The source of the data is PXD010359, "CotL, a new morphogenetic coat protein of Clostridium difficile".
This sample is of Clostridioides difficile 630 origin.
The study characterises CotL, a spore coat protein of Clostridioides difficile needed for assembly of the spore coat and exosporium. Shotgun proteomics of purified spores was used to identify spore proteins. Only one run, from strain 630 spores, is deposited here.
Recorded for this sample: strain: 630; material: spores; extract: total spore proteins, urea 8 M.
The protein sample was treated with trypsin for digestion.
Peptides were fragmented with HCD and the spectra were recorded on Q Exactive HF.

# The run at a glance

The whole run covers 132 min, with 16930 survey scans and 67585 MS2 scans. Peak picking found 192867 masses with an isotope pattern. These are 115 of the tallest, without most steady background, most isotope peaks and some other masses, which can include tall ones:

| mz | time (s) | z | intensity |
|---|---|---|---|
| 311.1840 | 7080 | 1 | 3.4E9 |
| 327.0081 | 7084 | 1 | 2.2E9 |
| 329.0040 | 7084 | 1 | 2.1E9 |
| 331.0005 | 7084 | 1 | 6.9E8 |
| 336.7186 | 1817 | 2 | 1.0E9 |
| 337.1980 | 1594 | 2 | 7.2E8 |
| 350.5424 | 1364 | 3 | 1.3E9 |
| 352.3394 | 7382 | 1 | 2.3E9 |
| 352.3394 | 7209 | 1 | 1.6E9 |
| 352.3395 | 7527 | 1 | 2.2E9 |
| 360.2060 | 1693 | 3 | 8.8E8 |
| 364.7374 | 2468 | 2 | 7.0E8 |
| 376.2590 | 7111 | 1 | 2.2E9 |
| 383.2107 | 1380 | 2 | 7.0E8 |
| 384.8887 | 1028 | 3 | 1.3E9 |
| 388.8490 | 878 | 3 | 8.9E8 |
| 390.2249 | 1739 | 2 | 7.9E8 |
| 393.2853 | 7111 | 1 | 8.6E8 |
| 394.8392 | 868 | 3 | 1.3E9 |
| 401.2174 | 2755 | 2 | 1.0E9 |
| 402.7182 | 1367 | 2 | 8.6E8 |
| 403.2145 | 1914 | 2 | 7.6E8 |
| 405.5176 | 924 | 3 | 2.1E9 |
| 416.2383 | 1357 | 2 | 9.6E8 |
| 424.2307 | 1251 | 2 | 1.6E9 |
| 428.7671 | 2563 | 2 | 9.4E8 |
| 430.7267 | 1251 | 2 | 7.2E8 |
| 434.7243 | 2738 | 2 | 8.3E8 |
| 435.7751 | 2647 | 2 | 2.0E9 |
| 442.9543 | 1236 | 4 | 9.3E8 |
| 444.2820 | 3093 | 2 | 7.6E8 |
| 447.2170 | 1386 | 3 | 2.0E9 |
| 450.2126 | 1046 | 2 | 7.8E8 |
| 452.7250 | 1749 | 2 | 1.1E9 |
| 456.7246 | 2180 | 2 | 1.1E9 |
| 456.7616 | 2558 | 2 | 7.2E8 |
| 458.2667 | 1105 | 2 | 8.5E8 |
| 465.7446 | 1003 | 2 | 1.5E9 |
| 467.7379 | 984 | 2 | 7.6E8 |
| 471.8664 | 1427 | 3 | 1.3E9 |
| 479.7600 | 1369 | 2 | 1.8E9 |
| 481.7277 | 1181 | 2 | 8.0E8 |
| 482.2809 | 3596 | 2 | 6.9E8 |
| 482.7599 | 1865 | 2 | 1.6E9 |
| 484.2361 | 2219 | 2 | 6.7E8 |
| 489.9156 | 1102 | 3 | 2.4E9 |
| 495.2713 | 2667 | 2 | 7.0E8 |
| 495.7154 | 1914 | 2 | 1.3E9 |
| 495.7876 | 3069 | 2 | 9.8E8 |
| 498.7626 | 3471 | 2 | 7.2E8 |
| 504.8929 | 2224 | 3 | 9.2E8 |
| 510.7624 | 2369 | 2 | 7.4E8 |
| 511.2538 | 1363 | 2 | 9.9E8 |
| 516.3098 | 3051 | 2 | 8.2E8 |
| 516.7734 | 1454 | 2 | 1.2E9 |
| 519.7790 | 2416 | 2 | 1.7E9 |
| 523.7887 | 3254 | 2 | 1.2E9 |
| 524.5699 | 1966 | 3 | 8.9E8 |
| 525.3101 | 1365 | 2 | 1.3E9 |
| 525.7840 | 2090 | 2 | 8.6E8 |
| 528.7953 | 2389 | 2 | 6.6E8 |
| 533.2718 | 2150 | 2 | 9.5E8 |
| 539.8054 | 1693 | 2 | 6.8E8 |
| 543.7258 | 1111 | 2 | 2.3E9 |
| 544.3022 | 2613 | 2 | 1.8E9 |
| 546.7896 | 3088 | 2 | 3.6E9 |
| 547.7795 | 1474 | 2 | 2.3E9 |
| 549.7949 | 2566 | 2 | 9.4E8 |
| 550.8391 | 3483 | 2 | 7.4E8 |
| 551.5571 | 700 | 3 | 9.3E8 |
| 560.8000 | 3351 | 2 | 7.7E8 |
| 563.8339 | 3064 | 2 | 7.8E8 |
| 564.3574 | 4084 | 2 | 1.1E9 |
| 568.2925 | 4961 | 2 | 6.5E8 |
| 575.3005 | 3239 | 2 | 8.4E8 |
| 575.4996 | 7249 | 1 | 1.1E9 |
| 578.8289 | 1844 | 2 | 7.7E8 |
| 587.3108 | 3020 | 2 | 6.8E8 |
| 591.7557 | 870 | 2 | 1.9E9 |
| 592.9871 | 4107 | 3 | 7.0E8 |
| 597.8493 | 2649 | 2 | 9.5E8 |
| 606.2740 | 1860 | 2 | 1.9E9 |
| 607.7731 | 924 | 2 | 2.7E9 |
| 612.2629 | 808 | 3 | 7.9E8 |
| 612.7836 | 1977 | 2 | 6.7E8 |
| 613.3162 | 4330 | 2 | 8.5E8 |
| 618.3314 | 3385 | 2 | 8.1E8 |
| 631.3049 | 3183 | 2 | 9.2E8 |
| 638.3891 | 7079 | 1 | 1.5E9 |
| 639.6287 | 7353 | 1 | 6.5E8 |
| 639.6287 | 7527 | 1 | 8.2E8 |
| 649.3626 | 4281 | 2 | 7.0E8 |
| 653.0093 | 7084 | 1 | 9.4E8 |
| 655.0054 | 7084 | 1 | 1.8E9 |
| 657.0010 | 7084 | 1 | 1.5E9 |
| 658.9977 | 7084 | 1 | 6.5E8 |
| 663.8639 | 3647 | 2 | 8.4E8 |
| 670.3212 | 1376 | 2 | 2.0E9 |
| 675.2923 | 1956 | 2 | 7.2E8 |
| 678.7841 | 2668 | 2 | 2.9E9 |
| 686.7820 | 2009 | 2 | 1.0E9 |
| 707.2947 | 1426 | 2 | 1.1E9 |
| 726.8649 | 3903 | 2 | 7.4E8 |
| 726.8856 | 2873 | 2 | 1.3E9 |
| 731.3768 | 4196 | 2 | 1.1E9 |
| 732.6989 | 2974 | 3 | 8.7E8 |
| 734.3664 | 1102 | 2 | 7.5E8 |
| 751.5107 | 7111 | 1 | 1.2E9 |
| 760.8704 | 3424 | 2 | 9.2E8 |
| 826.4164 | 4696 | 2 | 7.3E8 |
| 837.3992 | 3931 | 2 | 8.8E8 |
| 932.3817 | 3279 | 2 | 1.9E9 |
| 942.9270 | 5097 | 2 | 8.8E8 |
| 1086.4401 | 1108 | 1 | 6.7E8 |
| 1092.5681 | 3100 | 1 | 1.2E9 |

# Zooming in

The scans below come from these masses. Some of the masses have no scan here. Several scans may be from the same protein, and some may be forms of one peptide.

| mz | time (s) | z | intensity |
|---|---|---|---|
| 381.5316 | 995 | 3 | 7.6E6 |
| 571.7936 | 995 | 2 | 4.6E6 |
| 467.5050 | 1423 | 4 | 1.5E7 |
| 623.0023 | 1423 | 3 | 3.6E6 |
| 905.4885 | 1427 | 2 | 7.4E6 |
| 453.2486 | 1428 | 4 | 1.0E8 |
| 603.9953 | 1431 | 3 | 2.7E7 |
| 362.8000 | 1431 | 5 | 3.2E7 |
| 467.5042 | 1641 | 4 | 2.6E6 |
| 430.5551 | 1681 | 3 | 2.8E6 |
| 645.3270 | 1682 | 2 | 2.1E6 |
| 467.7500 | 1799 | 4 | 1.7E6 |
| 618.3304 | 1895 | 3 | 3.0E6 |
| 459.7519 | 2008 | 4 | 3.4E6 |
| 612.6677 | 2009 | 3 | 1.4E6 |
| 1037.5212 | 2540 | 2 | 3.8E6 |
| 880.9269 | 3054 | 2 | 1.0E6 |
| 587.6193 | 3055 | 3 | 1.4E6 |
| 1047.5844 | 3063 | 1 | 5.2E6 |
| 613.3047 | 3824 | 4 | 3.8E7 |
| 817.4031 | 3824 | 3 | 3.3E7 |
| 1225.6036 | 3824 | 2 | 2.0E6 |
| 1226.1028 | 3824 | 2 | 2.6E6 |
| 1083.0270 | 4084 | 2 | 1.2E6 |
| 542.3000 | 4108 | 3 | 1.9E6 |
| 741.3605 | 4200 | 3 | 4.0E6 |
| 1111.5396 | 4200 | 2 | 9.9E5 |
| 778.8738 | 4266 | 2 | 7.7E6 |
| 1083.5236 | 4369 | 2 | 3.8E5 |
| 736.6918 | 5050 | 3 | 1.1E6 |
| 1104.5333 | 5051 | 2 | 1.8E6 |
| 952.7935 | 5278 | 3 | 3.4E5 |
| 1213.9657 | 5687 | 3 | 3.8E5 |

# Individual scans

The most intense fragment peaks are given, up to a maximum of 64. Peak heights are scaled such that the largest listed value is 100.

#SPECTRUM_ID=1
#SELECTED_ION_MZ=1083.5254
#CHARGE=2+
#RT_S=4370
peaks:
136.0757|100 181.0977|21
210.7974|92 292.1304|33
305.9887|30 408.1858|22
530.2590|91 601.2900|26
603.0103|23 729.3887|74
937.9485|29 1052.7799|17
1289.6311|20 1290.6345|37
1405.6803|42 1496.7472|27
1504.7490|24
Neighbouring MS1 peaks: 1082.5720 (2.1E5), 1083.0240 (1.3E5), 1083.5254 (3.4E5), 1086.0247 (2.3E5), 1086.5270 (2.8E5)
Peptide matches:
1. YQLGEAVDFAN[Deamidated]IDKAPEER (75%)
From: Elongation factor Tu (tuf1, Q18CE4), if the peptide is right
Interpreted peaks:
y4+: 530.2590
y5+: 601.2900
y6+: 729.3887
y11+: 1290.6345
y12+: 1405.6803
y13+: 1504.7490
y17++: 937.9485
b2+: 292.1304
Y immonium: 136.0757

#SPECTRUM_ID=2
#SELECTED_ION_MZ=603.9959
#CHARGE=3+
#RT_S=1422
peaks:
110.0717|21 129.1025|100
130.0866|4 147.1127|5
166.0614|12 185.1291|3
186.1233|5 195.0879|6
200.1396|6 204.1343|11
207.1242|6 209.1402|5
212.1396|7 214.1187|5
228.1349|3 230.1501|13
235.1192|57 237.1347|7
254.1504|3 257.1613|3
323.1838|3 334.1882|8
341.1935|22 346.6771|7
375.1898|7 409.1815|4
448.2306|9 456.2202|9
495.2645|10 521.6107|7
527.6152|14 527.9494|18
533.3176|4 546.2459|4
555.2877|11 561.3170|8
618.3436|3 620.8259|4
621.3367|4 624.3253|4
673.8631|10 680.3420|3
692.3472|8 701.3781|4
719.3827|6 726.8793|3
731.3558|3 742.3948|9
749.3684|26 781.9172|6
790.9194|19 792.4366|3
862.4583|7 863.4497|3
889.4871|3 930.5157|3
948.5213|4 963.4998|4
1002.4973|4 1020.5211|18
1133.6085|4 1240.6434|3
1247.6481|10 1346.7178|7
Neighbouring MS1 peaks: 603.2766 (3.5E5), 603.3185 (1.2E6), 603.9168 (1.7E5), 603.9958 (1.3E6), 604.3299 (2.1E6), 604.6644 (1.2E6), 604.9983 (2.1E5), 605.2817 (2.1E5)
Peptide matches:
1. TKPHVNIGTIGHVDHGK (99%)
From: Elongation factor Tu (tuf1, Q18CE4)
Interpreted peaks:
y1+: 147.1127
y2+: 204.1343
y3+: 341.1935
y4+: 456.2202
y5+: 555.2877
y6+: 692.3472
y6++: 346.6771
y7+: 749.3684
y7++: 375.1898
y8+: 862.4583
y9+: 963.4998
y10+: 1020.5211
y11+: 1133.6085
y12+: 1247.6481
y12++: 624.3253
y13+: 1346.7178
y13++: 673.8631
y14++: 742.3948
y14+++: 495.2645
y15++: 790.9194
y15+++: 527.6152
b2+: 230.1501
b9+: 948.5213
y1-H2O+: 129.1025
y1-NH3+: 130.0866
y2-H2O+: 186.1233
y3-H2O+: 323.1838
y7-H2O+: 731.3558
y15-H2O++: 781.9172
b2-H2O+: 212.1396
b9-H2O+: 930.5157
b14-NH3++: 726.8793
int(GH): 195.0879
int(NI-CO): 200.1396
int(PH-CO): 207.1242
int(HV-CO): 209.1402
int(VN): 214.1187
int(NI): 228.1349
int(PH): 235.1192
int(HV): 237.1347
int(PHV): 334.1882
int(GHVD): 409.1815
int(PHVN): 448.2306
int(PHVNI): 561.3170
H immonium: 110.0717
y15+++ isotope: 527.9494

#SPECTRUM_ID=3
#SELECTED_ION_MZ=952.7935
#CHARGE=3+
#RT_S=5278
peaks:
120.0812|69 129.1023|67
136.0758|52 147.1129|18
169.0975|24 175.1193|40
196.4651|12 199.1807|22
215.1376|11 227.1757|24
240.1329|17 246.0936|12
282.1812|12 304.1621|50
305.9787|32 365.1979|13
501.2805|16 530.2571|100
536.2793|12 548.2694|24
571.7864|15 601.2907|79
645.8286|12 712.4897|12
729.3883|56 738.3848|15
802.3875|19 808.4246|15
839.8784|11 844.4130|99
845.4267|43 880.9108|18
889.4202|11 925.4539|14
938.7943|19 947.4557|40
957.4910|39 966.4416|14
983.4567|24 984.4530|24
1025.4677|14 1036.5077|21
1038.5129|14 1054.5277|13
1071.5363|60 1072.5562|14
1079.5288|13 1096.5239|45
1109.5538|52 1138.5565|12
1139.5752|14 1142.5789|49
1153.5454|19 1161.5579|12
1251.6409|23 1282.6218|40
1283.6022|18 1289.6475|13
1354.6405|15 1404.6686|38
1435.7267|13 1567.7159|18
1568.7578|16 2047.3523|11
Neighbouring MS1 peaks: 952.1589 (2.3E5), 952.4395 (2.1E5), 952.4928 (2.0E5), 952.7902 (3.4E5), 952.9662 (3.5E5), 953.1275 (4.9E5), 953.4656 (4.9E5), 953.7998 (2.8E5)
Peptide matches:
1. [Carbamyl]-TLYDRYQLGEAVDFANIDKAPEER (85%)
From: Elongation factor Tu (tuf1, Q18CE4)
Interpreted peaks:
y1+: 175.1193
y2+: 304.1621
y4+: 530.2571
y5+: 601.2907
y6+: 729.3883
y6++: 365.1979
y7+: 844.4130
y8+: 957.4910
y9+: 1071.5363
y9++: 536.2793
y10+: 1142.5789
y10++: 571.7864
y11+: 1289.6475
y12+: 1404.6686
y16++: 880.9108
b7+: 983.4567
b8+: 1096.5239
b9+: 1153.5454
b10+: 1282.6218
b13+: 1567.7159
y9-NH3+: 1054.5277
b2-H2O+: 240.1329
b7-NH3+: 966.4416
b8-NH3+: 1079.5288
int(AP): 169.0975
F immonium: 120.0812
Y immonium: 136.0758
b7+ isotope: 984.4530

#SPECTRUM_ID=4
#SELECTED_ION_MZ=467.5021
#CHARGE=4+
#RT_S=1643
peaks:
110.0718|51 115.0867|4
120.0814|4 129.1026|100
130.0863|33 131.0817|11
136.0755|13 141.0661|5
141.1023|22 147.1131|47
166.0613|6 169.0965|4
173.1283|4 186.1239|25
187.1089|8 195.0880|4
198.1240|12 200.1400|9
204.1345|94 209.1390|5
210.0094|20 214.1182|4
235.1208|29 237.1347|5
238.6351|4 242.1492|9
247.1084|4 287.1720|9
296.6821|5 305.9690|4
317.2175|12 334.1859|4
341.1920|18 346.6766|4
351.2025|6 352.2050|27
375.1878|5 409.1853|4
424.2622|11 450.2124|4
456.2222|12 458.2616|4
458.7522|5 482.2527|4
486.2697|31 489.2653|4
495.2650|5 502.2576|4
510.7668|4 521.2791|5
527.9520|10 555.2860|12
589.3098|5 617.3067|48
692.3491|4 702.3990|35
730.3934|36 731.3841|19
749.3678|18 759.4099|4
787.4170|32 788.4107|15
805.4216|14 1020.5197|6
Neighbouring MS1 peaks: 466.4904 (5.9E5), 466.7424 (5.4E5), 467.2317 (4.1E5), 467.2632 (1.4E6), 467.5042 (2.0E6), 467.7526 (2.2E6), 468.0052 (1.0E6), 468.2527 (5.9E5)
Against scan 2, this peptide measures about 57.01 Da heavier. Shared peaks include that scan's y4+, y5+, y6+, y6++, y7+, y7++, y10+ and y14+++. Shifted by that mass: that scan's b2+ to 287.1720.
Peptide matches:
1. [Carbamidomethyl]-TKPHVNIGTIGHVDHGK (55%)
2. TK[Carbamidomethyl]PHVNIGTIGHVDHGK (15%)
The peaks do not settle the modification site.
From: Elongation factor Tu (tuf1, Q18CE4), if the peptide is right
Interpreted peaks, taking the likeliest candidate:
y1+: 147.1131
y2+: 204.1345
y3+: 341.1920
y4+: 456.2222
y5+: 555.2860
y6+: 692.3491
y6++: 346.6766
y7+: 749.3678
y7++: 375.1878
y9++: 482.2527
y10+: 1020.5197
y10++: 510.7668
y14+++: 495.2650
b2+: 287.1720
b4+: 521.2791
y1-H2O+: 129.1026
y1-NH3+: 130.0863
y2-H2O+: 186.1239
y2-NH3+: 187.1089
y10-NH3++: 502.2576
a1+: 131.0817
int(PHV): 334.1859
int(GHVD): 409.1853
H immonium: 110.0718

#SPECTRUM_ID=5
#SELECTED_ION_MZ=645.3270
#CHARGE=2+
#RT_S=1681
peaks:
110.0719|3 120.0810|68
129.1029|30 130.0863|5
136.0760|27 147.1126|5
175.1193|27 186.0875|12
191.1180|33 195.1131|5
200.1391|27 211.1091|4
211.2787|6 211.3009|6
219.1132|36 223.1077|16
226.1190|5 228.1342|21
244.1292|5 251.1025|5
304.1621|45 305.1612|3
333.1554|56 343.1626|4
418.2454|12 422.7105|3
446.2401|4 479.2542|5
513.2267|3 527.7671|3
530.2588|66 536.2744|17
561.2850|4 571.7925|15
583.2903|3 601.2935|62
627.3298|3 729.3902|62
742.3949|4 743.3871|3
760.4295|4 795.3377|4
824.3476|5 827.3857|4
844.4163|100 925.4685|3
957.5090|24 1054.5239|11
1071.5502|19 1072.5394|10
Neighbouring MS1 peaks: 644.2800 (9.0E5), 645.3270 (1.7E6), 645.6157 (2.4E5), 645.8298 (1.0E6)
Relative to scan 3, the neutral mass is about 1566.72 Da lighter. The peaks in common include scan 3's y4+, y5+, y6+, y7+, y8+, y9+, y9++ and y10++.
Peptide matches:
1. FANIDKAPEER (99%)
From: Elongation factor Tu (tuf1, Q18CE4)
Interpreted peaks:
y1+: 175.1193
y2+: 304.1621
y4+: 530.2588
y5+: 601.2935
y6+: 729.3902
y7+: 844.4163
y7++: 422.7105
y8+: 957.5090
y8++: 479.2542
y9+: 1071.5502
y9++: 536.2744
y10++: 571.7925
b2+: 219.1132
b3+: 333.1554
b4+: 446.2401
y4-NH3+: 513.2267
y5-H2O+: 583.2903
y7-NH3+: 827.3857
y9-NH3+: 1054.5239
y9-NH3++: 527.7671
b7-H2O+: 742.3949
a2+: 191.1180
a3+: 305.1612
a4+: 418.2454
int(AN): 186.0875
int(KA): 200.1391
int(NI): 228.1342
int(DK): 244.1292
int(NID): 343.1626
F immonium: 120.0810

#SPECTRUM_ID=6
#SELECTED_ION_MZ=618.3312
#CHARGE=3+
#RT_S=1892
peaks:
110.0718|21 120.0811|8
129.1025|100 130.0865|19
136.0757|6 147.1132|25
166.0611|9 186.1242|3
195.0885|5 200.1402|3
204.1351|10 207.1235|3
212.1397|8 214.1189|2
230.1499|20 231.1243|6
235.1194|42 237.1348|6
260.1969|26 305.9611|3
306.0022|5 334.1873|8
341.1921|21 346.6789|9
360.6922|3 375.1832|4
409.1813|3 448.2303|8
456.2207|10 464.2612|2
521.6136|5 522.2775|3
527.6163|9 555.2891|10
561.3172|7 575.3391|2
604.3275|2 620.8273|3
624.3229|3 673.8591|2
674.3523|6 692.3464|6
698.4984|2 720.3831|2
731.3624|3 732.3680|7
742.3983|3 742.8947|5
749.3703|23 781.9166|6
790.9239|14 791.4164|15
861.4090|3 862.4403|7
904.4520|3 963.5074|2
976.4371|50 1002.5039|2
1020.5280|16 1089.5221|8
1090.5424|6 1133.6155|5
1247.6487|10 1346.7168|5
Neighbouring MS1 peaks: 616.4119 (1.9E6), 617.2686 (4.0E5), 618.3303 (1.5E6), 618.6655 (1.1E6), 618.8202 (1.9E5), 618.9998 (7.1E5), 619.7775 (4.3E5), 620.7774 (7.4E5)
Against scan 2, this peptide measures about 43.01 Da heavier. The peaks in common include that scan's y11+, y12+, y12++, y13+, y13++, y14++, y15++ and y15+++.
Peptide matches:
1. [Carbamyl]-TKPHVNIGTIGHVDHGK (50%)
2. TK[Carbamyl]PHVNIGTIGHVDHGK (15%)
The peaks do not settle the modification site.
From: Elongation factor Tu (tuf1, Q18CE4), if the peptide is right
Interpreted peaks, taking the likeliest candidate:
y1+: 147.1132
y2+: 204.1351
y3+: 341.1921
y4+: 456.2207
y5+: 555.2891
y6+: 692.3464
y6++: 346.6789
y7+: 749.3703
y7++: 375.1832
y8+: 862.4403
y9+: 963.5074
y10+: 1020.5280
y11+: 1133.6155
y12+: 1247.6487
y12++: 624.3229
y13+: 1346.7168
y13++: 673.8591
y14++: 742.3983
y15++: 790.9239
y15+++: 527.6163
b6+: 720.3831
b6++: 360.6922
y1-H2O+: 129.1025
y1-NH3+: 130.0865
y2-H2O+: 186.1242
y7-H2O+: 731.3624
y10-H2O+: 1002.5039
y15-H2O++: 781.9166
int(PHV): 334.1873
int(GHVD): 409.1813
int(PHVN): 448.2303
int(HVNI): 464.2612
int(PHVNI): 561.3172
H immonium: 110.0718

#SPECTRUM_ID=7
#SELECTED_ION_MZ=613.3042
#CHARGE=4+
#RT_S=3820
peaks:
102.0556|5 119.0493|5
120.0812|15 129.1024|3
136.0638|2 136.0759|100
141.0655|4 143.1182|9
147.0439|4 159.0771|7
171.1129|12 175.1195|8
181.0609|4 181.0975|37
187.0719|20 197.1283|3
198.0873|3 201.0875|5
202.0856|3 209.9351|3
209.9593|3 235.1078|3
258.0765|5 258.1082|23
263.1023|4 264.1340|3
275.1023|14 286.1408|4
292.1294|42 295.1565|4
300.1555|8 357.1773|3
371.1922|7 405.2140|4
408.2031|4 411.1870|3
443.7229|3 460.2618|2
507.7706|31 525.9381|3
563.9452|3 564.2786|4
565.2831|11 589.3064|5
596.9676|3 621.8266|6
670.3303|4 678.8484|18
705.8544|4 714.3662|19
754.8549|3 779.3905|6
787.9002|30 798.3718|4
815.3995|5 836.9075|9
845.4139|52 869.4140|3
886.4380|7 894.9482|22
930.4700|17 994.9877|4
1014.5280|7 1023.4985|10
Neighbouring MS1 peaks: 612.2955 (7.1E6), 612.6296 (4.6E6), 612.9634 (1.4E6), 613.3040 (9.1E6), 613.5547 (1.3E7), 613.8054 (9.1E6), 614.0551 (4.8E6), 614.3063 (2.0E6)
Peptide matches:
1. YQLGEAVDFANIDKAPEERER (99%)
From: Elongation factor Tu (tuf1, Q18CE4)
Interpreted peaks:
y1+: 175.1195
y3+: 460.2618
y4+: 589.3064
y4++: 295.1565
y6+: 815.3995
y6++: 408.2031
y7+: 886.4380
y7++: 443.7229
y8+: 1014.5280
y8++: 507.7706
y9++: 565.2831
y10++: 621.8266
y11++: 678.8484
y12++: 714.3662
y13++: 787.9002
y14++: 845.4139
y14+++: 563.9452
y15++: 894.9482
y15+++: 596.9676
y16++: 930.4700
y17++: 994.9877
b2+: 292.1294
b3+: 405.2140
y6-NH3+: 798.3718
y7-NH3+: 869.4140
y11-NH3++: 670.3303
y12-NH3++: 705.8544
y13-NH3++: 779.3905
y14-NH3++: 836.9075
b2-NH3+: 275.1023
a2+: 264.1340
int(LG-CO): 143.1182
int(GE-CO): 159.0771
int(LG): 171.1129
int(GE): 187.0719
int(EA): 201.0875
int(DF-CO): 235.1078
int(GEA): 258.1082
int(DF): 263.1023
int(AVD): 286.1408
int(LGE): 300.1555
int(GEAV): 357.1773
int(LGEA): 371.1922
E immonium: 102.0556
F immonium: 120.0812
Y immonium: 136.0759
y14+++ isotope: 564.2786

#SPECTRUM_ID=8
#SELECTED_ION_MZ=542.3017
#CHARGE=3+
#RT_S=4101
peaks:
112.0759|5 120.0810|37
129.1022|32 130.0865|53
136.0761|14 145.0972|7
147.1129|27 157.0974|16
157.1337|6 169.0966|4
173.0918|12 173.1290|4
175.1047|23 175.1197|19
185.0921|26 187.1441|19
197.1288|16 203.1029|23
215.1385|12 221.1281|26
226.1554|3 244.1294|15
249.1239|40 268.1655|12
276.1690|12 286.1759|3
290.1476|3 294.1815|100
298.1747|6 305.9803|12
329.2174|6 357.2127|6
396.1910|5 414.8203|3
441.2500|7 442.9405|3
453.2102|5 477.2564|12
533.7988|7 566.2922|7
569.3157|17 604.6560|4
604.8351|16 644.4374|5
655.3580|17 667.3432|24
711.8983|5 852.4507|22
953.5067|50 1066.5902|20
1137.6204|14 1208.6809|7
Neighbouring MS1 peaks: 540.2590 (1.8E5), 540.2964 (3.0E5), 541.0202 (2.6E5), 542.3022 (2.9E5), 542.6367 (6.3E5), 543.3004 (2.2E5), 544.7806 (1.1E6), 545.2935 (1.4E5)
Peptide matches:
1. TTLTAAITK[Carbamidomethyl]TLYDR (90%)
From: Elongation factor Tu (tuf1, Q18CE4)
Interpreted peaks:
y1+: 175.1197
y2+: 290.1476
y3+: 453.2102
y4+: 566.2922
y5+: 667.3432
y6+: 852.4507
y7+: 953.5067
y7++: 477.2564
y8+: 1066.5902
y8++: 533.7988
y9+: 1137.6204
y9++: 569.3157
y10+: 1208.6809
y10++: 604.8351
y11++: 655.3580
y12++: 711.8983
b2+: 203.1029
b2-H2O+: 185.0921
b3-H2O+: 298.1747
a2+: 175.1047
int(TAA): 244.1294
int(LTA-H2O): 268.1655
int(LTA): 286.1759
int(LTAA): 357.2127
Y immonium: 136.0761

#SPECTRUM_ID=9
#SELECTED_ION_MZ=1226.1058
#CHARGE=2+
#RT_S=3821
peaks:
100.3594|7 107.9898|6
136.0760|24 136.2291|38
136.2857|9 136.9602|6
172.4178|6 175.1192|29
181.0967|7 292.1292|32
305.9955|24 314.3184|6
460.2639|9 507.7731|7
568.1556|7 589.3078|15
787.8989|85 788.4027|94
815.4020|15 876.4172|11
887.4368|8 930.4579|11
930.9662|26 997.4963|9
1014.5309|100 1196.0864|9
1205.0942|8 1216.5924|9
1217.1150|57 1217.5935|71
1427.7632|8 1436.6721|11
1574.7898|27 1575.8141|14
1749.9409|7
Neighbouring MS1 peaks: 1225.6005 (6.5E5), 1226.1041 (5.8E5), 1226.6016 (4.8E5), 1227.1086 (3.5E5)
Peptide matches:
1. YQLGEAVDFANIDKAPEERER at M+1 (90%)
From: Elongation factor Tu (tuf1, Q18CE4)
Interpreted peaks:
y1+: 175.1192
y3+: 460.2639
y4+: 589.3078
y6+: 815.4020
y8+: 1014.5309
y13+: 1574.7898
y13++: 787.8989
y16++: 930.4579
b2+: 292.1292
b8+: 876.4172
b13+: 1436.6721
y8-NH3+: 997.4963
precursor-H2O++: 1216.5924
Y immonium: 136.0760
y13++ isotope: 788.4027
y16++ isotope: 930.9662

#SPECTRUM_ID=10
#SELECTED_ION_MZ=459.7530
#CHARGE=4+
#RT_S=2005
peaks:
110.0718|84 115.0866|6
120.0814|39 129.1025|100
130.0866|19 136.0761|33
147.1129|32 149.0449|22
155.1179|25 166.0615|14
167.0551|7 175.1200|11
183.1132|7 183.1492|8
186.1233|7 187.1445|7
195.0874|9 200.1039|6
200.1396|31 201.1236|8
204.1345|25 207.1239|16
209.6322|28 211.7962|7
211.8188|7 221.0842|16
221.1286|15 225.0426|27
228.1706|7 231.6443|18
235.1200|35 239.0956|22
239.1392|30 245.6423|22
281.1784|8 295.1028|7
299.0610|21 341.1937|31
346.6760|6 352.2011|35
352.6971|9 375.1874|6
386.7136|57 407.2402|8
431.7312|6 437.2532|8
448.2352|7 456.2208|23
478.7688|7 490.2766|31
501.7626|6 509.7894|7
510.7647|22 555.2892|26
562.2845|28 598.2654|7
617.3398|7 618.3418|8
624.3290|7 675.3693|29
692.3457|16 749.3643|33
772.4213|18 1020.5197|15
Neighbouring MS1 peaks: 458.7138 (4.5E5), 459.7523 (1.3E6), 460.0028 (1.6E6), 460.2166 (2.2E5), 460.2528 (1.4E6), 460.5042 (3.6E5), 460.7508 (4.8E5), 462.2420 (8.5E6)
Relative to scan 2, this peptide measures about 26.02 Da heavier. Recurring here: that scan's y4+, y5+, y6+, y6++, y7+, y7++, y10+ and y12++.
Peptide matches:
1. [Delta:H(2)C(2)]-TKPHVNIGTIGHVDHGK (85%)
From: Elongation factor Tu (tuf1, Q18CE4)
Interpreted peaks:
y1+: 147.1129
y2+: 204.1345
y3+: 341.1937
y4+: 456.2208
y5+: 555.2892
y6+: 692.3457
y6++: 346.6760
y7+: 749.3643
y7++: 375.1874
y8++: 431.7312
y10+: 1020.5197
y10++: 510.7647
y12++: 624.3290
b4+: 490.2766
b4++: 245.6423
b6++: 352.2011
b8++: 437.2532
y1-H2O+: 129.1025
y1-NH3+: 130.0866
y2-H2O+: 186.1233
y10-H2O++: 501.7626
b2-NH3+: 239.1392
b9-H2O++: 478.7688
a2+: 228.1706
int(IGHV): 407.2402
H immonium: 110.0718

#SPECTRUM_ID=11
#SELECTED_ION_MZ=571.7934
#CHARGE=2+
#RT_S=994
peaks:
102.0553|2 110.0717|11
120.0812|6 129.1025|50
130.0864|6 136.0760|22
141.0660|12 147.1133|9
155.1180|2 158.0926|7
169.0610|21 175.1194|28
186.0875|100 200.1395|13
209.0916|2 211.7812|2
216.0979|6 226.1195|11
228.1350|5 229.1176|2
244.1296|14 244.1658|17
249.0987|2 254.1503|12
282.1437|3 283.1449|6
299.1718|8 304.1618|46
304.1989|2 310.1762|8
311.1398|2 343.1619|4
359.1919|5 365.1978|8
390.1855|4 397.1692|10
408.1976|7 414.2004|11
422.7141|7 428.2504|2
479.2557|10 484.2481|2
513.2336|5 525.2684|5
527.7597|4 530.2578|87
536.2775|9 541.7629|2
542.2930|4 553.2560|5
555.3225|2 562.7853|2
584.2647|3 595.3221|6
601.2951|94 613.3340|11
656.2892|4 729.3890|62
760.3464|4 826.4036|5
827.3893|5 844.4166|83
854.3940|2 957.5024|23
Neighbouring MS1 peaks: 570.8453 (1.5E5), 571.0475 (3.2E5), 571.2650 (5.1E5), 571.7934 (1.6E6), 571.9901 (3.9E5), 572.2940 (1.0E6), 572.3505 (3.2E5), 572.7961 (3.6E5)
Relative to scan 5, the neutral mass is about 147.07 Da lighter. Recurring here: scan 5's y4+, y5+, y6+, y7+, y7++, y8+, y8++ and y9++. Shifted by that mass: that scan's b3+ to 186.0875 (b2+ here), b4+ to 299.1718 (b3+ here).
Peptide matches:
1. ANIDKAPEER (99%)
From: Elongation factor Tu (tuf1, Q18CE4)
Interpreted peaks:
y1+: 175.1194
y2+: 304.1618
y4+: 530.2578
y5+: 601.2951
y6+: 729.3890
y6++: 365.1978
y7+: 844.4166
y7++: 422.7141
y8+: 957.5024
y8++: 479.2557
y9++: 536.2775
b2+: 186.0875
b3+: 299.1718
b4+: 414.2004
b5+: 542.2930
b6+: 613.3340
y4-NH3+: 513.2336
y5-NH3+: 584.2647
y7-H2O+: 826.4036
y7-NH3+: 827.3893
y9-NH3++: 527.7597
b2-NH3+: 169.0610
b3-NH3+: 282.1437
b4-NH3+: 397.1692
b5-NH3+: 525.2684
b6-H2O+: 595.3221
a2+: 158.0926
precursor-H2O++: 562.7853
int(KA): 200.1395
int(NI): 228.1350
int(ID): 229.1176
int(DK): 244.1296
int(NID): 343.1619
int(IDKA): 428.2504
E immonium: 102.0553

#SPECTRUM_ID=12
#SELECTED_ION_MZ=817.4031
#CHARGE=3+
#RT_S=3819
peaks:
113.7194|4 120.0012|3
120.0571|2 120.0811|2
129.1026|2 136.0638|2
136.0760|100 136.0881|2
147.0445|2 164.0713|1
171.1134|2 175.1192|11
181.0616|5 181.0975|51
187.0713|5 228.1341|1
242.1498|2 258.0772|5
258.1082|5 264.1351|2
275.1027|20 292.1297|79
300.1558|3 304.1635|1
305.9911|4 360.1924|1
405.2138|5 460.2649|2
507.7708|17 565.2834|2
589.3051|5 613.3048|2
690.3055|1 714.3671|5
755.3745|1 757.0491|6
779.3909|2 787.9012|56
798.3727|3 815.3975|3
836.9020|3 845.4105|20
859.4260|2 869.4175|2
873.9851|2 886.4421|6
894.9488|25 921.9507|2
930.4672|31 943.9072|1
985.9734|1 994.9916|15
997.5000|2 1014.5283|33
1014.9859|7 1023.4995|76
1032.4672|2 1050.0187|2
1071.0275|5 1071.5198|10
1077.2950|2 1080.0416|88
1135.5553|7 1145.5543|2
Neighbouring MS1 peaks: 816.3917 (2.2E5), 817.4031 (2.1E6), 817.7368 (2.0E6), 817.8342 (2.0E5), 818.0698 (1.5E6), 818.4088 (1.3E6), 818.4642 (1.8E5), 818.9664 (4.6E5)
Same neutral mass as scan 7, at another charge and at about the same time. Shared peaks include that scan's y8++, y9++, y12++, y13++, y14++, y15++, y16++ and y17++.
Peptide matches:
1. YQLGEAVDFANIDKAPEERER (99%)
From: Elongation factor Tu (tuf1, Q18CE4)
Interpreted peaks:
y1+: 175.1192
y2+: 304.1635
y3+: 460.2649
y4+: 589.3051
y6+: 815.3975
y7+: 886.4421
y8+: 1014.5283
y8++: 507.7708
y9++: 565.2834
y12++: 714.3671
y13++: 787.9012
y14++: 845.4105
y15++: 894.9488
y16++: 930.4672
y17++: 994.9916
y18++: 1023.4995
y19++: 1080.0416
b2+: 292.1297
b3+: 405.2138
y6-NH3+: 798.3727
y7-NH3+: 869.4175
y8-NH3+: 997.5000
y13-NH3++: 779.3909
y14-NH3++: 836.9020
y16-NH3++: 921.9507
y18-NH3++: 1014.9859
y19-H2O++: 1071.0275
y19-NH3++: 1071.5198
y20-NH3++: 1135.5553
b2-NH3+: 275.1027
a2+: 264.1351
int(LG): 171.1134
int(GE): 187.0713
int(NI): 228.1341
int(QL): 242.1498
int(GEA): 258.1082
int(LGE): 300.1558
F immonium: 120.0811
Y immonium: 136.0760

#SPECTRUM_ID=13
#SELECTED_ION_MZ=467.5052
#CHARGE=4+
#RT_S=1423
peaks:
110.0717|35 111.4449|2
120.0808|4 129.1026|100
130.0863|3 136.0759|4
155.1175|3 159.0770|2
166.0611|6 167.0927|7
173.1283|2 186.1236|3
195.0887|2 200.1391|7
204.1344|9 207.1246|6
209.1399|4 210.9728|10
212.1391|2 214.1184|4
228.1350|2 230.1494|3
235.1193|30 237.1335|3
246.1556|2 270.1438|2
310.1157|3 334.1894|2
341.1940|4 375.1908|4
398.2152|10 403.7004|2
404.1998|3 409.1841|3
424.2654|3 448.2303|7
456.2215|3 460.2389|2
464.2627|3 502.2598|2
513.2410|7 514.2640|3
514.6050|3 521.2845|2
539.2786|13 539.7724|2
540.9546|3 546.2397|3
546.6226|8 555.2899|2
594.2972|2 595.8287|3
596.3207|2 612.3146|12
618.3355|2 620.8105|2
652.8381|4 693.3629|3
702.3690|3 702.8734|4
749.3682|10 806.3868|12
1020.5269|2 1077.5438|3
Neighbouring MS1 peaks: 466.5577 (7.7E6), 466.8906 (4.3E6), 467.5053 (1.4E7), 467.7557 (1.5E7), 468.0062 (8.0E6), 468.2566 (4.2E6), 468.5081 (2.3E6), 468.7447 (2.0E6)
Compared with scan 2, the neutral mass is about 57.03 Da heavier. The peaks in common include scan 2's b2+ and y2+. Moved by the same mass, divided by the ion's charge: that scan's y3+ to 398.2152, y4+ to 513.2410, y5+ to 612.3146, y6+ to 749.3682, y6++ to 375.1908.
Peptide matches:
1. TKPHVNIGTIGHVDH[Carbamidomethyl]GK (50%)
2. TKPHVNIGTIGH[Carbamidomethyl]VDHGK (20%)
The peaks do not settle the modification site.
From: Elongation factor Tu (tuf1, Q18CE4), if the peptide is right
Interpreted peaks, taking the likeliest candidate:
y2+: 204.1344
y3+: 398.2152
y4+: 513.2410
y5+: 612.3146
y6+: 749.3682
y6++: 375.1908
y7+: 806.3868
y7++: 403.7004
y8++: 460.2389
y9+: 1020.5269
y10+: 1077.5438
y10++: 539.2786
y11++: 595.8287
y12++: 652.8381
y13++: 702.3690
y14+++: 514.2640
y15+++: 546.6226
b2+: 230.1494
b4+: 464.2627
b15+++: 555.2899
y1-H2O+: 129.1026
y1-NH3+: 130.0863
y2-H2O+: 186.1236
y5-H2O+: 594.2972
y9-NH3++: 502.2598
y13-H2O++: 693.3629
b2-H2O+: 212.1391
int(PHV): 334.1894
int(VDH[Carbamidomethyl]): 409.1841
int(PHVN): 448.2303
int(HVDH[Carbamidomethyl]): 546.2397
int(PHVNIG): 618.3355
H immonium: 110.0717
y13++ isotope: 702.8734

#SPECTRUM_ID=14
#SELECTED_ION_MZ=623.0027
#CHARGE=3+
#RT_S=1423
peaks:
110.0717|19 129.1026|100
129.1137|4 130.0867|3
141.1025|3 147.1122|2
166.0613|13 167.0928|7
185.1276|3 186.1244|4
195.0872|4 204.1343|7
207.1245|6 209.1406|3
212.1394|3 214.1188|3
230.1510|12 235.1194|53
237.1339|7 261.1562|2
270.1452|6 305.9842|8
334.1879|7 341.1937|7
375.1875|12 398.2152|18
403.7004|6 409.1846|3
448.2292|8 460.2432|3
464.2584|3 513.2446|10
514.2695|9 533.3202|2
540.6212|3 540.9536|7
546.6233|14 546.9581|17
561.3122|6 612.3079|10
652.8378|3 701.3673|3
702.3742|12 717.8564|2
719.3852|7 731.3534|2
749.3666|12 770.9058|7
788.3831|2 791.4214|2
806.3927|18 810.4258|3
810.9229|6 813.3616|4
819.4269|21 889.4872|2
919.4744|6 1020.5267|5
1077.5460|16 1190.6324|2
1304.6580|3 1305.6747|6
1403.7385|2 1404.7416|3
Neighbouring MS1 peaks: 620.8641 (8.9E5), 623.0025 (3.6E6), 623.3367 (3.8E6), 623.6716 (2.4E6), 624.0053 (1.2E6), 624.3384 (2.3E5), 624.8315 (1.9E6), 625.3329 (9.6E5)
Relative to scan 2, the neutral mass is about 57.02 Da heavier. Shared peaks include that scan's b2+, y1+ and y2+. Shifted by that mass, divided by the ion's charge: that scan's y3+ to 398.2152, y4+ to 513.2446, y5+ to 612.3079, y6+ to 749.3666, y6++ to 375.1875.
Peptide matches:
1. TKPHVNIGTIGHVDH[Carbamidomethyl]GK (70%)
From: Elongation factor Tu (tuf1, Q18CE4), if the peptide is right
Interpreted peaks:
y1+: 147.1122
y2+: 204.1343
y3+: 398.2152
y4+: 513.2446
y5+: 612.3079
y6+: 749.3666
y6++: 375.1875
y7+: 806.3927
y7++: 403.7004
y8+: 919.4744
y8++: 460.2432
y9+: 1020.5267
y10+: 1077.5460
y11+: 1190.6324
y12+: 1304.6580
y12++: 652.8378
y13+: 1403.7385
y13++: 702.3742
y14++: 770.9058
y14+++: 514.2695
y15++: 819.4269
y15+++: 546.6233
b2+: 230.1510
b4+: 464.2584
y1-H2O+: 129.1026
y1-NH3+: 130.0867
y2-H2O+: 186.1244
y6-H2O+: 731.3534
y7-H2O+: 788.3831
y15-H2O++: 810.4258
y15-NH3++: 810.9229
b2-H2O+: 212.1394
int(GH-CO): 167.0928
int(GH): 195.0872
int(PH-CO): 207.1245
int(HV-CO): 209.1406
int(VN): 214.1188
int(PH): 235.1194
int(HV): 237.1339
int(PHV): 334.1879
int(VDH[Carbamidomethyl]): 409.1846
int(PHVN): 448.2292
int(PHVNI): 561.3122
H immonium: 110.0717
y15+++ isotope: 546.9581
y13+ isotope: 1404.7416

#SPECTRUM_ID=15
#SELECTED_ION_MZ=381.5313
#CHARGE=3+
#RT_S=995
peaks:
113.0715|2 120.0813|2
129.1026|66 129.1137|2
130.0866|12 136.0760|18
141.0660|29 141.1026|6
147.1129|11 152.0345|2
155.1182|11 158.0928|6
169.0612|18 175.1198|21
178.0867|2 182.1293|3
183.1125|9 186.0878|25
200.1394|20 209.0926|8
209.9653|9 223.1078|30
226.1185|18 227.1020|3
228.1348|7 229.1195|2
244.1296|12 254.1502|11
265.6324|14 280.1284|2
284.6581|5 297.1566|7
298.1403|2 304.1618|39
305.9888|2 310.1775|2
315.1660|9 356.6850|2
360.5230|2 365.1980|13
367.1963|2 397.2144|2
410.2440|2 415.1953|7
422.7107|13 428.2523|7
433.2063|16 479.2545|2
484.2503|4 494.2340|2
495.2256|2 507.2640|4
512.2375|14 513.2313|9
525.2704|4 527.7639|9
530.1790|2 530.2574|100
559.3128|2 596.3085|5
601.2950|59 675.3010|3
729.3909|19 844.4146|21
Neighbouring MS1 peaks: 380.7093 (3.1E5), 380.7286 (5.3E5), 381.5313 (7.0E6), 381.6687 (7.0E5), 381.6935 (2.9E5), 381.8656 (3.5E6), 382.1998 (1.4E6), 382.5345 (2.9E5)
The same neutral mass as scan 11, at another charge and at about the same time. Shared peaks include that scan's y2+, y4+, y5+, y6+, y6++, y7+, y7++ and y8++.
Peptide matches:
1. ANIDKAPEER (99%)
From: Elongation factor Tu (tuf1, Q18CE4)
Interpreted peaks:
y1+: 175.1198
y2+: 304.1618
y3+: 433.2063
y4+: 530.2574
y4++: 265.6324
y5+: 601.2950
y6+: 729.3909
y6++: 365.1980
y7+: 844.4146
y7++: 422.7107
y8++: 479.2545
b2+: 186.0878
y3-H2O+: 415.1953
y4-NH3+: 513.2313
y6-NH3++: 356.6850
y9-NH3++: 527.7639
b2-NH3+: 169.0612
b5-NH3+: 525.2704
b6-NH3+: 596.3085
a2+: 158.0928
int(KA): 200.1394
int(PE-H2O): 209.0926
int(PE): 227.1020
int(NI): 228.1348
int(ID): 229.1195
int(DK): 244.1296
int(APE-H2O): 280.1284
int(APE): 298.1403
int(DKA): 315.1660
int(IDKA): 428.2523
R immonium: 129.1137

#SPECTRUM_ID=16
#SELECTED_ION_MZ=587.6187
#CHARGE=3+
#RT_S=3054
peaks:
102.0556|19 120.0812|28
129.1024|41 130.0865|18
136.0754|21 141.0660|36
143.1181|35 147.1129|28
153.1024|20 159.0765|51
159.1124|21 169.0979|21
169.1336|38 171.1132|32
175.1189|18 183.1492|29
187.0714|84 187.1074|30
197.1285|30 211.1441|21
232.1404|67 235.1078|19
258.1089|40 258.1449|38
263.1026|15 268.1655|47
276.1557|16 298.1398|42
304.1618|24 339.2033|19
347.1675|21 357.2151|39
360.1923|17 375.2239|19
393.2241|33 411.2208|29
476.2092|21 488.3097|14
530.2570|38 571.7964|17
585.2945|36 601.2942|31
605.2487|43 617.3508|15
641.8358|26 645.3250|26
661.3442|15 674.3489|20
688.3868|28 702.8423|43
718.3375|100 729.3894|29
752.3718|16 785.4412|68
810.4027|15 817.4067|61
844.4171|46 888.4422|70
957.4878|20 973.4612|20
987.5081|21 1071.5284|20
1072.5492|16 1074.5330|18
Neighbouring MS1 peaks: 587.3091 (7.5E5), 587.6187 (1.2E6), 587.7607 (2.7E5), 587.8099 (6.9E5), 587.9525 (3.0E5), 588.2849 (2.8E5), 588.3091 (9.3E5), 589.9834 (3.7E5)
Compared with scan 5, the neutral mass is about 471.19 Da heavier. Shared peaks include that scan's y1+, y2+, y4+, y5+, y6+, y7+ and y10++.
Peptide matches:
1. GEAVDFANIDKAPEER (99%)
From: Elongation factor Tu (tuf1, Q18CE4)
Interpreted peaks:
y1+: 175.1189
y2+: 304.1618
y4+: 530.2570
y5+: 601.2942
y6+: 729.3894
y7+: 844.4171
y10++: 571.7964
y11++: 645.3250
y12++: 702.8423
y13++: 752.3718
b2+: 187.0714
b3+: 258.1089
a2+: 159.0765
int(APE): 298.1398
int(IDK): 357.2151
E immonium: 102.0556
F immonium: 120.0812

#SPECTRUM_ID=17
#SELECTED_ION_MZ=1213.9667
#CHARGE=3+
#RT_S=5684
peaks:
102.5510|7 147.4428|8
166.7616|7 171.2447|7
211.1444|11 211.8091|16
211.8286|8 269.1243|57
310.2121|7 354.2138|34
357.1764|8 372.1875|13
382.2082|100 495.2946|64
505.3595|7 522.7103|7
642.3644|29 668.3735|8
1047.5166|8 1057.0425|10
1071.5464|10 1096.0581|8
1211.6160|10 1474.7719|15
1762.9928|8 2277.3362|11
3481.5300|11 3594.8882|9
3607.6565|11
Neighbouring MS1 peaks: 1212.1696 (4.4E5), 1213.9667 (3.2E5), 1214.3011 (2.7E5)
Peptide matches: unknown

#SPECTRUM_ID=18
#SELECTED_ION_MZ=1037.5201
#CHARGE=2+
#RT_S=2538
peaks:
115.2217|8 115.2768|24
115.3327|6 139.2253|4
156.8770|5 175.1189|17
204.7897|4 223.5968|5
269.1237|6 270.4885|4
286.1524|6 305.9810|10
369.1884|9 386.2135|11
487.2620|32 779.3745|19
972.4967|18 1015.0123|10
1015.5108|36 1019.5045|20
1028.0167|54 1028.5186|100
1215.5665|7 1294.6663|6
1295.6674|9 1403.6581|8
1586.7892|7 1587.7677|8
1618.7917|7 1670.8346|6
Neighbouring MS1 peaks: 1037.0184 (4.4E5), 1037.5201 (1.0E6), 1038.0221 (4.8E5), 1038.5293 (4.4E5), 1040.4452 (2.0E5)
Peptide matches:
1. ERGITISTAHVEYETPNR at M+1 (90%)
From: Elongation factor Tu (tuf1, Q18CE4)
Interpreted peaks:
y1+: 175.1189
y3+: 386.2135
y4+: 487.2620
y6+: 779.3745
y10+: 1215.5665
y12+: 1403.6581
y17++: 972.4967
b2+: 286.1524
b12+: 1294.6663
b14+: 1586.7892
y3-NH3+: 369.1884
b2-NH3+: 269.1237
b15-NH3+: 1670.8346
precursor-H2O++: 1028.0167
precursor-NH3++: 1028.5186
b12+ isotope: 1295.6674

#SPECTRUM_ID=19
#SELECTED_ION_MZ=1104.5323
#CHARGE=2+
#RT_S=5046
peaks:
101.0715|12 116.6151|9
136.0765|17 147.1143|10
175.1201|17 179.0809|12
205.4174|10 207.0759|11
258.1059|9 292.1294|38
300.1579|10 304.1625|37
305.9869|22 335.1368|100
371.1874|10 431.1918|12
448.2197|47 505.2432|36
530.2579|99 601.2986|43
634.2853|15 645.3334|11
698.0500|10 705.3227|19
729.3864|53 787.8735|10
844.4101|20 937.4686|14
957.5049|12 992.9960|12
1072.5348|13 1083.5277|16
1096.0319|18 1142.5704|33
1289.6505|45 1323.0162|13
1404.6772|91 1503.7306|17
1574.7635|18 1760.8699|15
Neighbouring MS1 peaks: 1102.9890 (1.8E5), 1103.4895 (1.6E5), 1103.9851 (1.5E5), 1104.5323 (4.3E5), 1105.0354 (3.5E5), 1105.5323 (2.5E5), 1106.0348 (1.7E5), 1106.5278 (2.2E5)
Relative to scan 3, this peptide measures about 648.31 Da lighter. The peaks in common include scan 3's y4+, y5+, y6+, y7+, y8+, y10+, y11+ and y12+. Moved by the same mass: scan 3's b8+ to 448.2197 (b3+ here), b9+ to 505.2432 (b4+ here).
Peptide matches:
1. [Carbamyl]-YQLGEAVDFANIDKAPEER (90%)
From: Elongation factor Tu (tuf1, Q18CE4)
Interpreted peaks:
y1+: 175.1201
y2+: 304.1625
y4+: 530.2579
y5+: 601.2986
y6+: 729.3864
y7+: 844.4101
y8+: 957.5049
y10+: 1142.5704
y11+: 1289.6505
y11++: 645.3334
y12+: 1404.6772
y13+: 1503.7306
y14+: 1574.7635
y16+: 1760.8699
y17++: 937.4686
b1+: 207.0759
b2+: 335.1368
b3+: 448.2197
b4+: 505.2432
b5+: 634.2853
b6+: 705.3227
y18-NH3++: 992.9960
b3-NH3+: 431.1918
a1+: 179.0809
precursor-NH3++: 1096.0319
int(LGE): 300.1579
Q immonium: 101.0715
Y immonium: 136.0765

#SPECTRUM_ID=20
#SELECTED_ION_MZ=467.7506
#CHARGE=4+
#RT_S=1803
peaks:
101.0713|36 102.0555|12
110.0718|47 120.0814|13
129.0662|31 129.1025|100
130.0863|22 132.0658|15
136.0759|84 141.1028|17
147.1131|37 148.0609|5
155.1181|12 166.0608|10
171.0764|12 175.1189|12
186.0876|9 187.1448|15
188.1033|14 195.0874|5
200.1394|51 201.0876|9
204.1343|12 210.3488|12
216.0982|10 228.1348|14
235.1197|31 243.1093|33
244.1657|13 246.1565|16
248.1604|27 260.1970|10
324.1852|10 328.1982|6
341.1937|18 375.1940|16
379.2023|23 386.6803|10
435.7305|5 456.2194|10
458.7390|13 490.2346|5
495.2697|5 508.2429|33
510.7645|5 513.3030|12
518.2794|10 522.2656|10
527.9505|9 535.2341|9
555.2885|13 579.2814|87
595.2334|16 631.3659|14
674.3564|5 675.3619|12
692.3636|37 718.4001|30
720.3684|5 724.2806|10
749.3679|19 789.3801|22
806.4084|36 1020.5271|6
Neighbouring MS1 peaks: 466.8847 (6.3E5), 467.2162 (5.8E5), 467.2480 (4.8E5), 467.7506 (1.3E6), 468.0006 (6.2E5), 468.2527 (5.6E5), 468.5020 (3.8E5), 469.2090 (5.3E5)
Against scan 2, the neutral mass is about 58.01 Da heavier. The peaks in common include scan 2's y1+, y2+, y3+, y4+, y5+, y7+, y10+ and y14+++.
Peptide matches:
1. TK[Carboxymethyl]PHVNIGTIGHVDHGK (70%)
From: Elongation factor Tu (tuf1, Q18CE4), if the peptide is right
Interpreted peaks:
y1+: 147.1131
y2+: 204.1343
y3+: 341.1937
y4+: 456.2194
y5+: 555.2885
y7+: 749.3679
y10+: 1020.5271
y10++: 510.7645
y14+++: 495.2697
b4+: 522.2656
y1-H2O+: 129.1025
y1-NH3+: 130.0863
H immonium: 110.0718

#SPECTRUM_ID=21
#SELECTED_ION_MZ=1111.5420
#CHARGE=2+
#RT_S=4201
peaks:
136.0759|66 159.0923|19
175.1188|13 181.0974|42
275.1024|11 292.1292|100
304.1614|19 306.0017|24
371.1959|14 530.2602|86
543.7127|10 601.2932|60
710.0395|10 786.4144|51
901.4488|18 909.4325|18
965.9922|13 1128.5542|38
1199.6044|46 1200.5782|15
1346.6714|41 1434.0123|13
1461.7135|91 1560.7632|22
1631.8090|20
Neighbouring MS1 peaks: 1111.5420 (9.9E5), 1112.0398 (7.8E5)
Against scan 19, this peptide measures about 14.02 Da heavier. The peaks in common include that scan's y1+, y2+, y4+ and y5+.
Peptide matches:
1. YQLGEAVDFANIDK[Carbamidomethyl]APEER (90%)
From: Elongation factor Tu (tuf1, Q18CE4)
Interpreted peaks:
y1+: 175.1188
y2+: 304.1614
y4+: 530.2602
y5+: 601.2932
y6+: 786.4144
y7+: 901.4488
y9+: 1128.5542
y10+: 1199.6044
y11+: 1346.6714
y12+: 1461.7135
y13+: 1560.7632
y14+: 1631.8090
y16++: 909.4325
y17++: 965.9922
b2+: 292.1292
b2-NH3+: 275.1024
int(LGEA): 371.1959
Y immonium: 136.0759

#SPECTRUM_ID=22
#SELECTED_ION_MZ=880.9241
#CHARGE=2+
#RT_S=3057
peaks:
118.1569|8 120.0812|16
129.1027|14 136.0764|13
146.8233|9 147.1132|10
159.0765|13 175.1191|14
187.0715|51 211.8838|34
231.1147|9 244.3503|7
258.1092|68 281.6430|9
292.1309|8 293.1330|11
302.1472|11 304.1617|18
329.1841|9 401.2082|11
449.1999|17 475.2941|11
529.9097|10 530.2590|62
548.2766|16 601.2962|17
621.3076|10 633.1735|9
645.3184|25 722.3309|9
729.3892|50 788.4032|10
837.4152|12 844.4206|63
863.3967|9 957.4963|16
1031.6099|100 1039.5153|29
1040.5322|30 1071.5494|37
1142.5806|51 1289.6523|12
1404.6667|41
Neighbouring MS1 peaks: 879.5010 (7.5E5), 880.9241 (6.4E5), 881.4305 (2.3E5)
Same neutral mass as scan 16, in a different charge state and at about the same time. The peaks in common include that scan's b3+, y1+, y2+, y4+, y5+, y6+, y7+ and y11++.
Peptide matches:
1. GEAVDFANIDKAPEER (99%)
From: Elongation factor Tu (tuf1, Q18CE4)
Interpreted peaks:
y1+: 175.1191
y2+: 304.1617
y4+: 530.2590
y5+: 601.2962
y6+: 729.3892
y7+: 844.4206
y8+: 957.4963
y9+: 1071.5494
y10+: 1142.5806
y11+: 1289.6523
y11++: 645.3184
y12+: 1404.6667
b2+: 187.0715
b3+: 258.1092
a2+: 159.0765
F immonium: 120.0812

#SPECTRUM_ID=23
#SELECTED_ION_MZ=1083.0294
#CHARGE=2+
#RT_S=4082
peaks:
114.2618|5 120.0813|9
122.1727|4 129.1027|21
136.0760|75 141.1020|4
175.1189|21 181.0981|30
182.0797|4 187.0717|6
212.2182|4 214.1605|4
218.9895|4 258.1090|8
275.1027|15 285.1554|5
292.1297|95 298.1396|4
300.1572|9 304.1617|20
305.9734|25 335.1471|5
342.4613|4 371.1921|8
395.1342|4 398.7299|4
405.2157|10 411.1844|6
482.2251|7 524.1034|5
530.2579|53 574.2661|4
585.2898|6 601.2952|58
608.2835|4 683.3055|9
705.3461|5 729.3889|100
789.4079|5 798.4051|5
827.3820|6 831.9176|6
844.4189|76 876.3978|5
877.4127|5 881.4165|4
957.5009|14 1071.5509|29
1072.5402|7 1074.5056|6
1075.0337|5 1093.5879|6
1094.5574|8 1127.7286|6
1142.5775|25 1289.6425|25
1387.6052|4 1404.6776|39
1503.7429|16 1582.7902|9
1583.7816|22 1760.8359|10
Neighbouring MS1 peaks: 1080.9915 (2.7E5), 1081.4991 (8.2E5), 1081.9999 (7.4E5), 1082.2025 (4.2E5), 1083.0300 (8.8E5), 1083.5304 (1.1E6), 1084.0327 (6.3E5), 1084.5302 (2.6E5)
Relative to scan 21, this peptide measures about 57.03 Da lighter. Recurring here: that scan's b2+, y1+, y2+, y4+ and y5+. Shifted by that mass: scan 21's y6+ to 729.3889, y7+ to 844.4189, y9+ to 1071.5509, y10+ to 1142.5775, y11+ to 1289.6425.
Peptide matches:
1. YQLGEAVDFANIDKAPEER (99%)
From: Elongation factor Tu (tuf1, Q18CE4)
Interpreted peaks:
y1+: 175.1189
y2+: 304.1617
y4+: 530.2579
y5+: 601.2952
y6+: 729.3889
y7+: 844.4189
y8+: 957.5009
y9+: 1071.5509
y10+: 1142.5775
y11+: 1289.6425
y12+: 1404.6776
y13+: 1503.7429
y16+: 1760.8359
b2+: 292.1297
b3+: 405.2157
y7-NH3+: 827.3820
b2-NH3+: 275.1027
int(GE): 187.0717
int(GEA): 258.1090
int(APE): 298.1396
int(LGE): 300.1572
int(LGEA): 371.1921
F immonium: 120.0813
Y immonium: 136.0760

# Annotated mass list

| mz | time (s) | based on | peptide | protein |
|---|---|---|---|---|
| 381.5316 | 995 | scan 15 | ANIDKAPEER | tuf1 |
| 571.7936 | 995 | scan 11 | ANIDKAPEER | tuf1 |
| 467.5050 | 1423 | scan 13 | TKPHVNIGTIGHVDH[Carbamidomethyl]GK (uncertain) | tuf1, if the peptide is right |
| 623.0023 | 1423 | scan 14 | TKPHVNIGTIGHVDH[Carbamidomethyl]GK (uncertain) | tuf1, if the peptide is right |
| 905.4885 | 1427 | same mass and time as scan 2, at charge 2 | TKPHVNIGTIGHVDHGK | tuf1 |
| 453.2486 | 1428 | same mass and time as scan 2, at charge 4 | TKPHVNIGTIGHVDHGK | tuf1 |
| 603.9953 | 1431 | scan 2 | TKPHVNIGTIGHVDHGK | tuf1 |
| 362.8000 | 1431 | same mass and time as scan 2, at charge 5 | TKPHVNIGTIGHVDHGK | tuf1 |
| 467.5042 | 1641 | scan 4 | [Carbamidomethyl]-TKPHVNIGTIGHVDHGK (uncertain) | tuf1, if the peptide is right |
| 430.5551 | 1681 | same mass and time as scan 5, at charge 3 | FANIDKAPEER | tuf1 |
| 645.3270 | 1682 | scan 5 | FANIDKAPEER | tuf1 |
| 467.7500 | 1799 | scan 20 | TK[Carboxymethyl]PHVNIGTIGHVDHGK (uncertain) | tuf1, if the peptide is right |
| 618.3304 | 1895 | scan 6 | [Carbamyl]-TKPHVNIGTIGHVDHGK (uncertain) | tuf1, if the peptide is right |
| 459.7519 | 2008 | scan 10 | [Delta:H(2)C(2)]-TKPHVNIGTIGHVDHGK | tuf1 |
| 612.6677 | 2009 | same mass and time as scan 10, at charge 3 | [Delta:H(2)C(2)]-TKPHVNIGTIGHVDHGK | tuf1 |
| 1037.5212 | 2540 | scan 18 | ERGITISTAHVEYETPNR at M+1 | tuf1 |
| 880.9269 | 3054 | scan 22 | GEAVDFANIDKAPEER | tuf1 |
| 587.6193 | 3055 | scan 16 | GEAVDFANIDKAPEER | tuf1 |
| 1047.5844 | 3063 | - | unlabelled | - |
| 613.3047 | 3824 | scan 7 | YQLGEAVDFANIDKAPEERER | tuf1 |
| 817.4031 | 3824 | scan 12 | YQLGEAVDFANIDKAPEERER | tuf1 |
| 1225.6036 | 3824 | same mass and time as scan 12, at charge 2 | YQLGEAVDFANIDKAPEERER | tuf1 |
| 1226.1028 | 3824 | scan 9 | YQLGEAVDFANIDKAPEERER at M+1 | tuf1 |
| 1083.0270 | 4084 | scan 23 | YQLGEAVDFANIDKAPEER | tuf1 |
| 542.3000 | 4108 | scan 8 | TTLTAAITK[Carbamidomethyl]TLYDR | tuf1 |
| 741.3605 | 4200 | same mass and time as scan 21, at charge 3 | YQLGEAVDFANIDK[Carbamidomethyl]APEER | tuf1 |
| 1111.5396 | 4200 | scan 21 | YQLGEAVDFANIDK[Carbamidomethyl]APEER | tuf1 |
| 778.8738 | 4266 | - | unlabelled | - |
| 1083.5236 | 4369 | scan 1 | YQLGEAVDFAN[Deamidated]IDKAPEER (uncertain) | tuf1, if the peptide is right |
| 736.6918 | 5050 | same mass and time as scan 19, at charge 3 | [Carbamyl]-YQLGEAVDFANIDKAPEER | tuf1 |
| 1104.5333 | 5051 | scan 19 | [Carbamyl]-YQLGEAVDFANIDKAPEER | tuf1 |
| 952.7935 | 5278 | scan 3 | [Carbamyl]-TLYDRYQLGEAVDFANIDKAPEER | tuf1 |
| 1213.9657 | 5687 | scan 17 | unlabelled | - |

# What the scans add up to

- Scans 2, 3, 5, 7, 8, 9, 10, 11, 12, 15, 16, 18, 19, 21, 22 and 23: 9 peptides of Elongation factor Tu (tuf1, Q18CE4). These scans cover residues 9-76 of its 397 residues. Scans 1, 4, 6, 13, 14 and 20 may belong here too.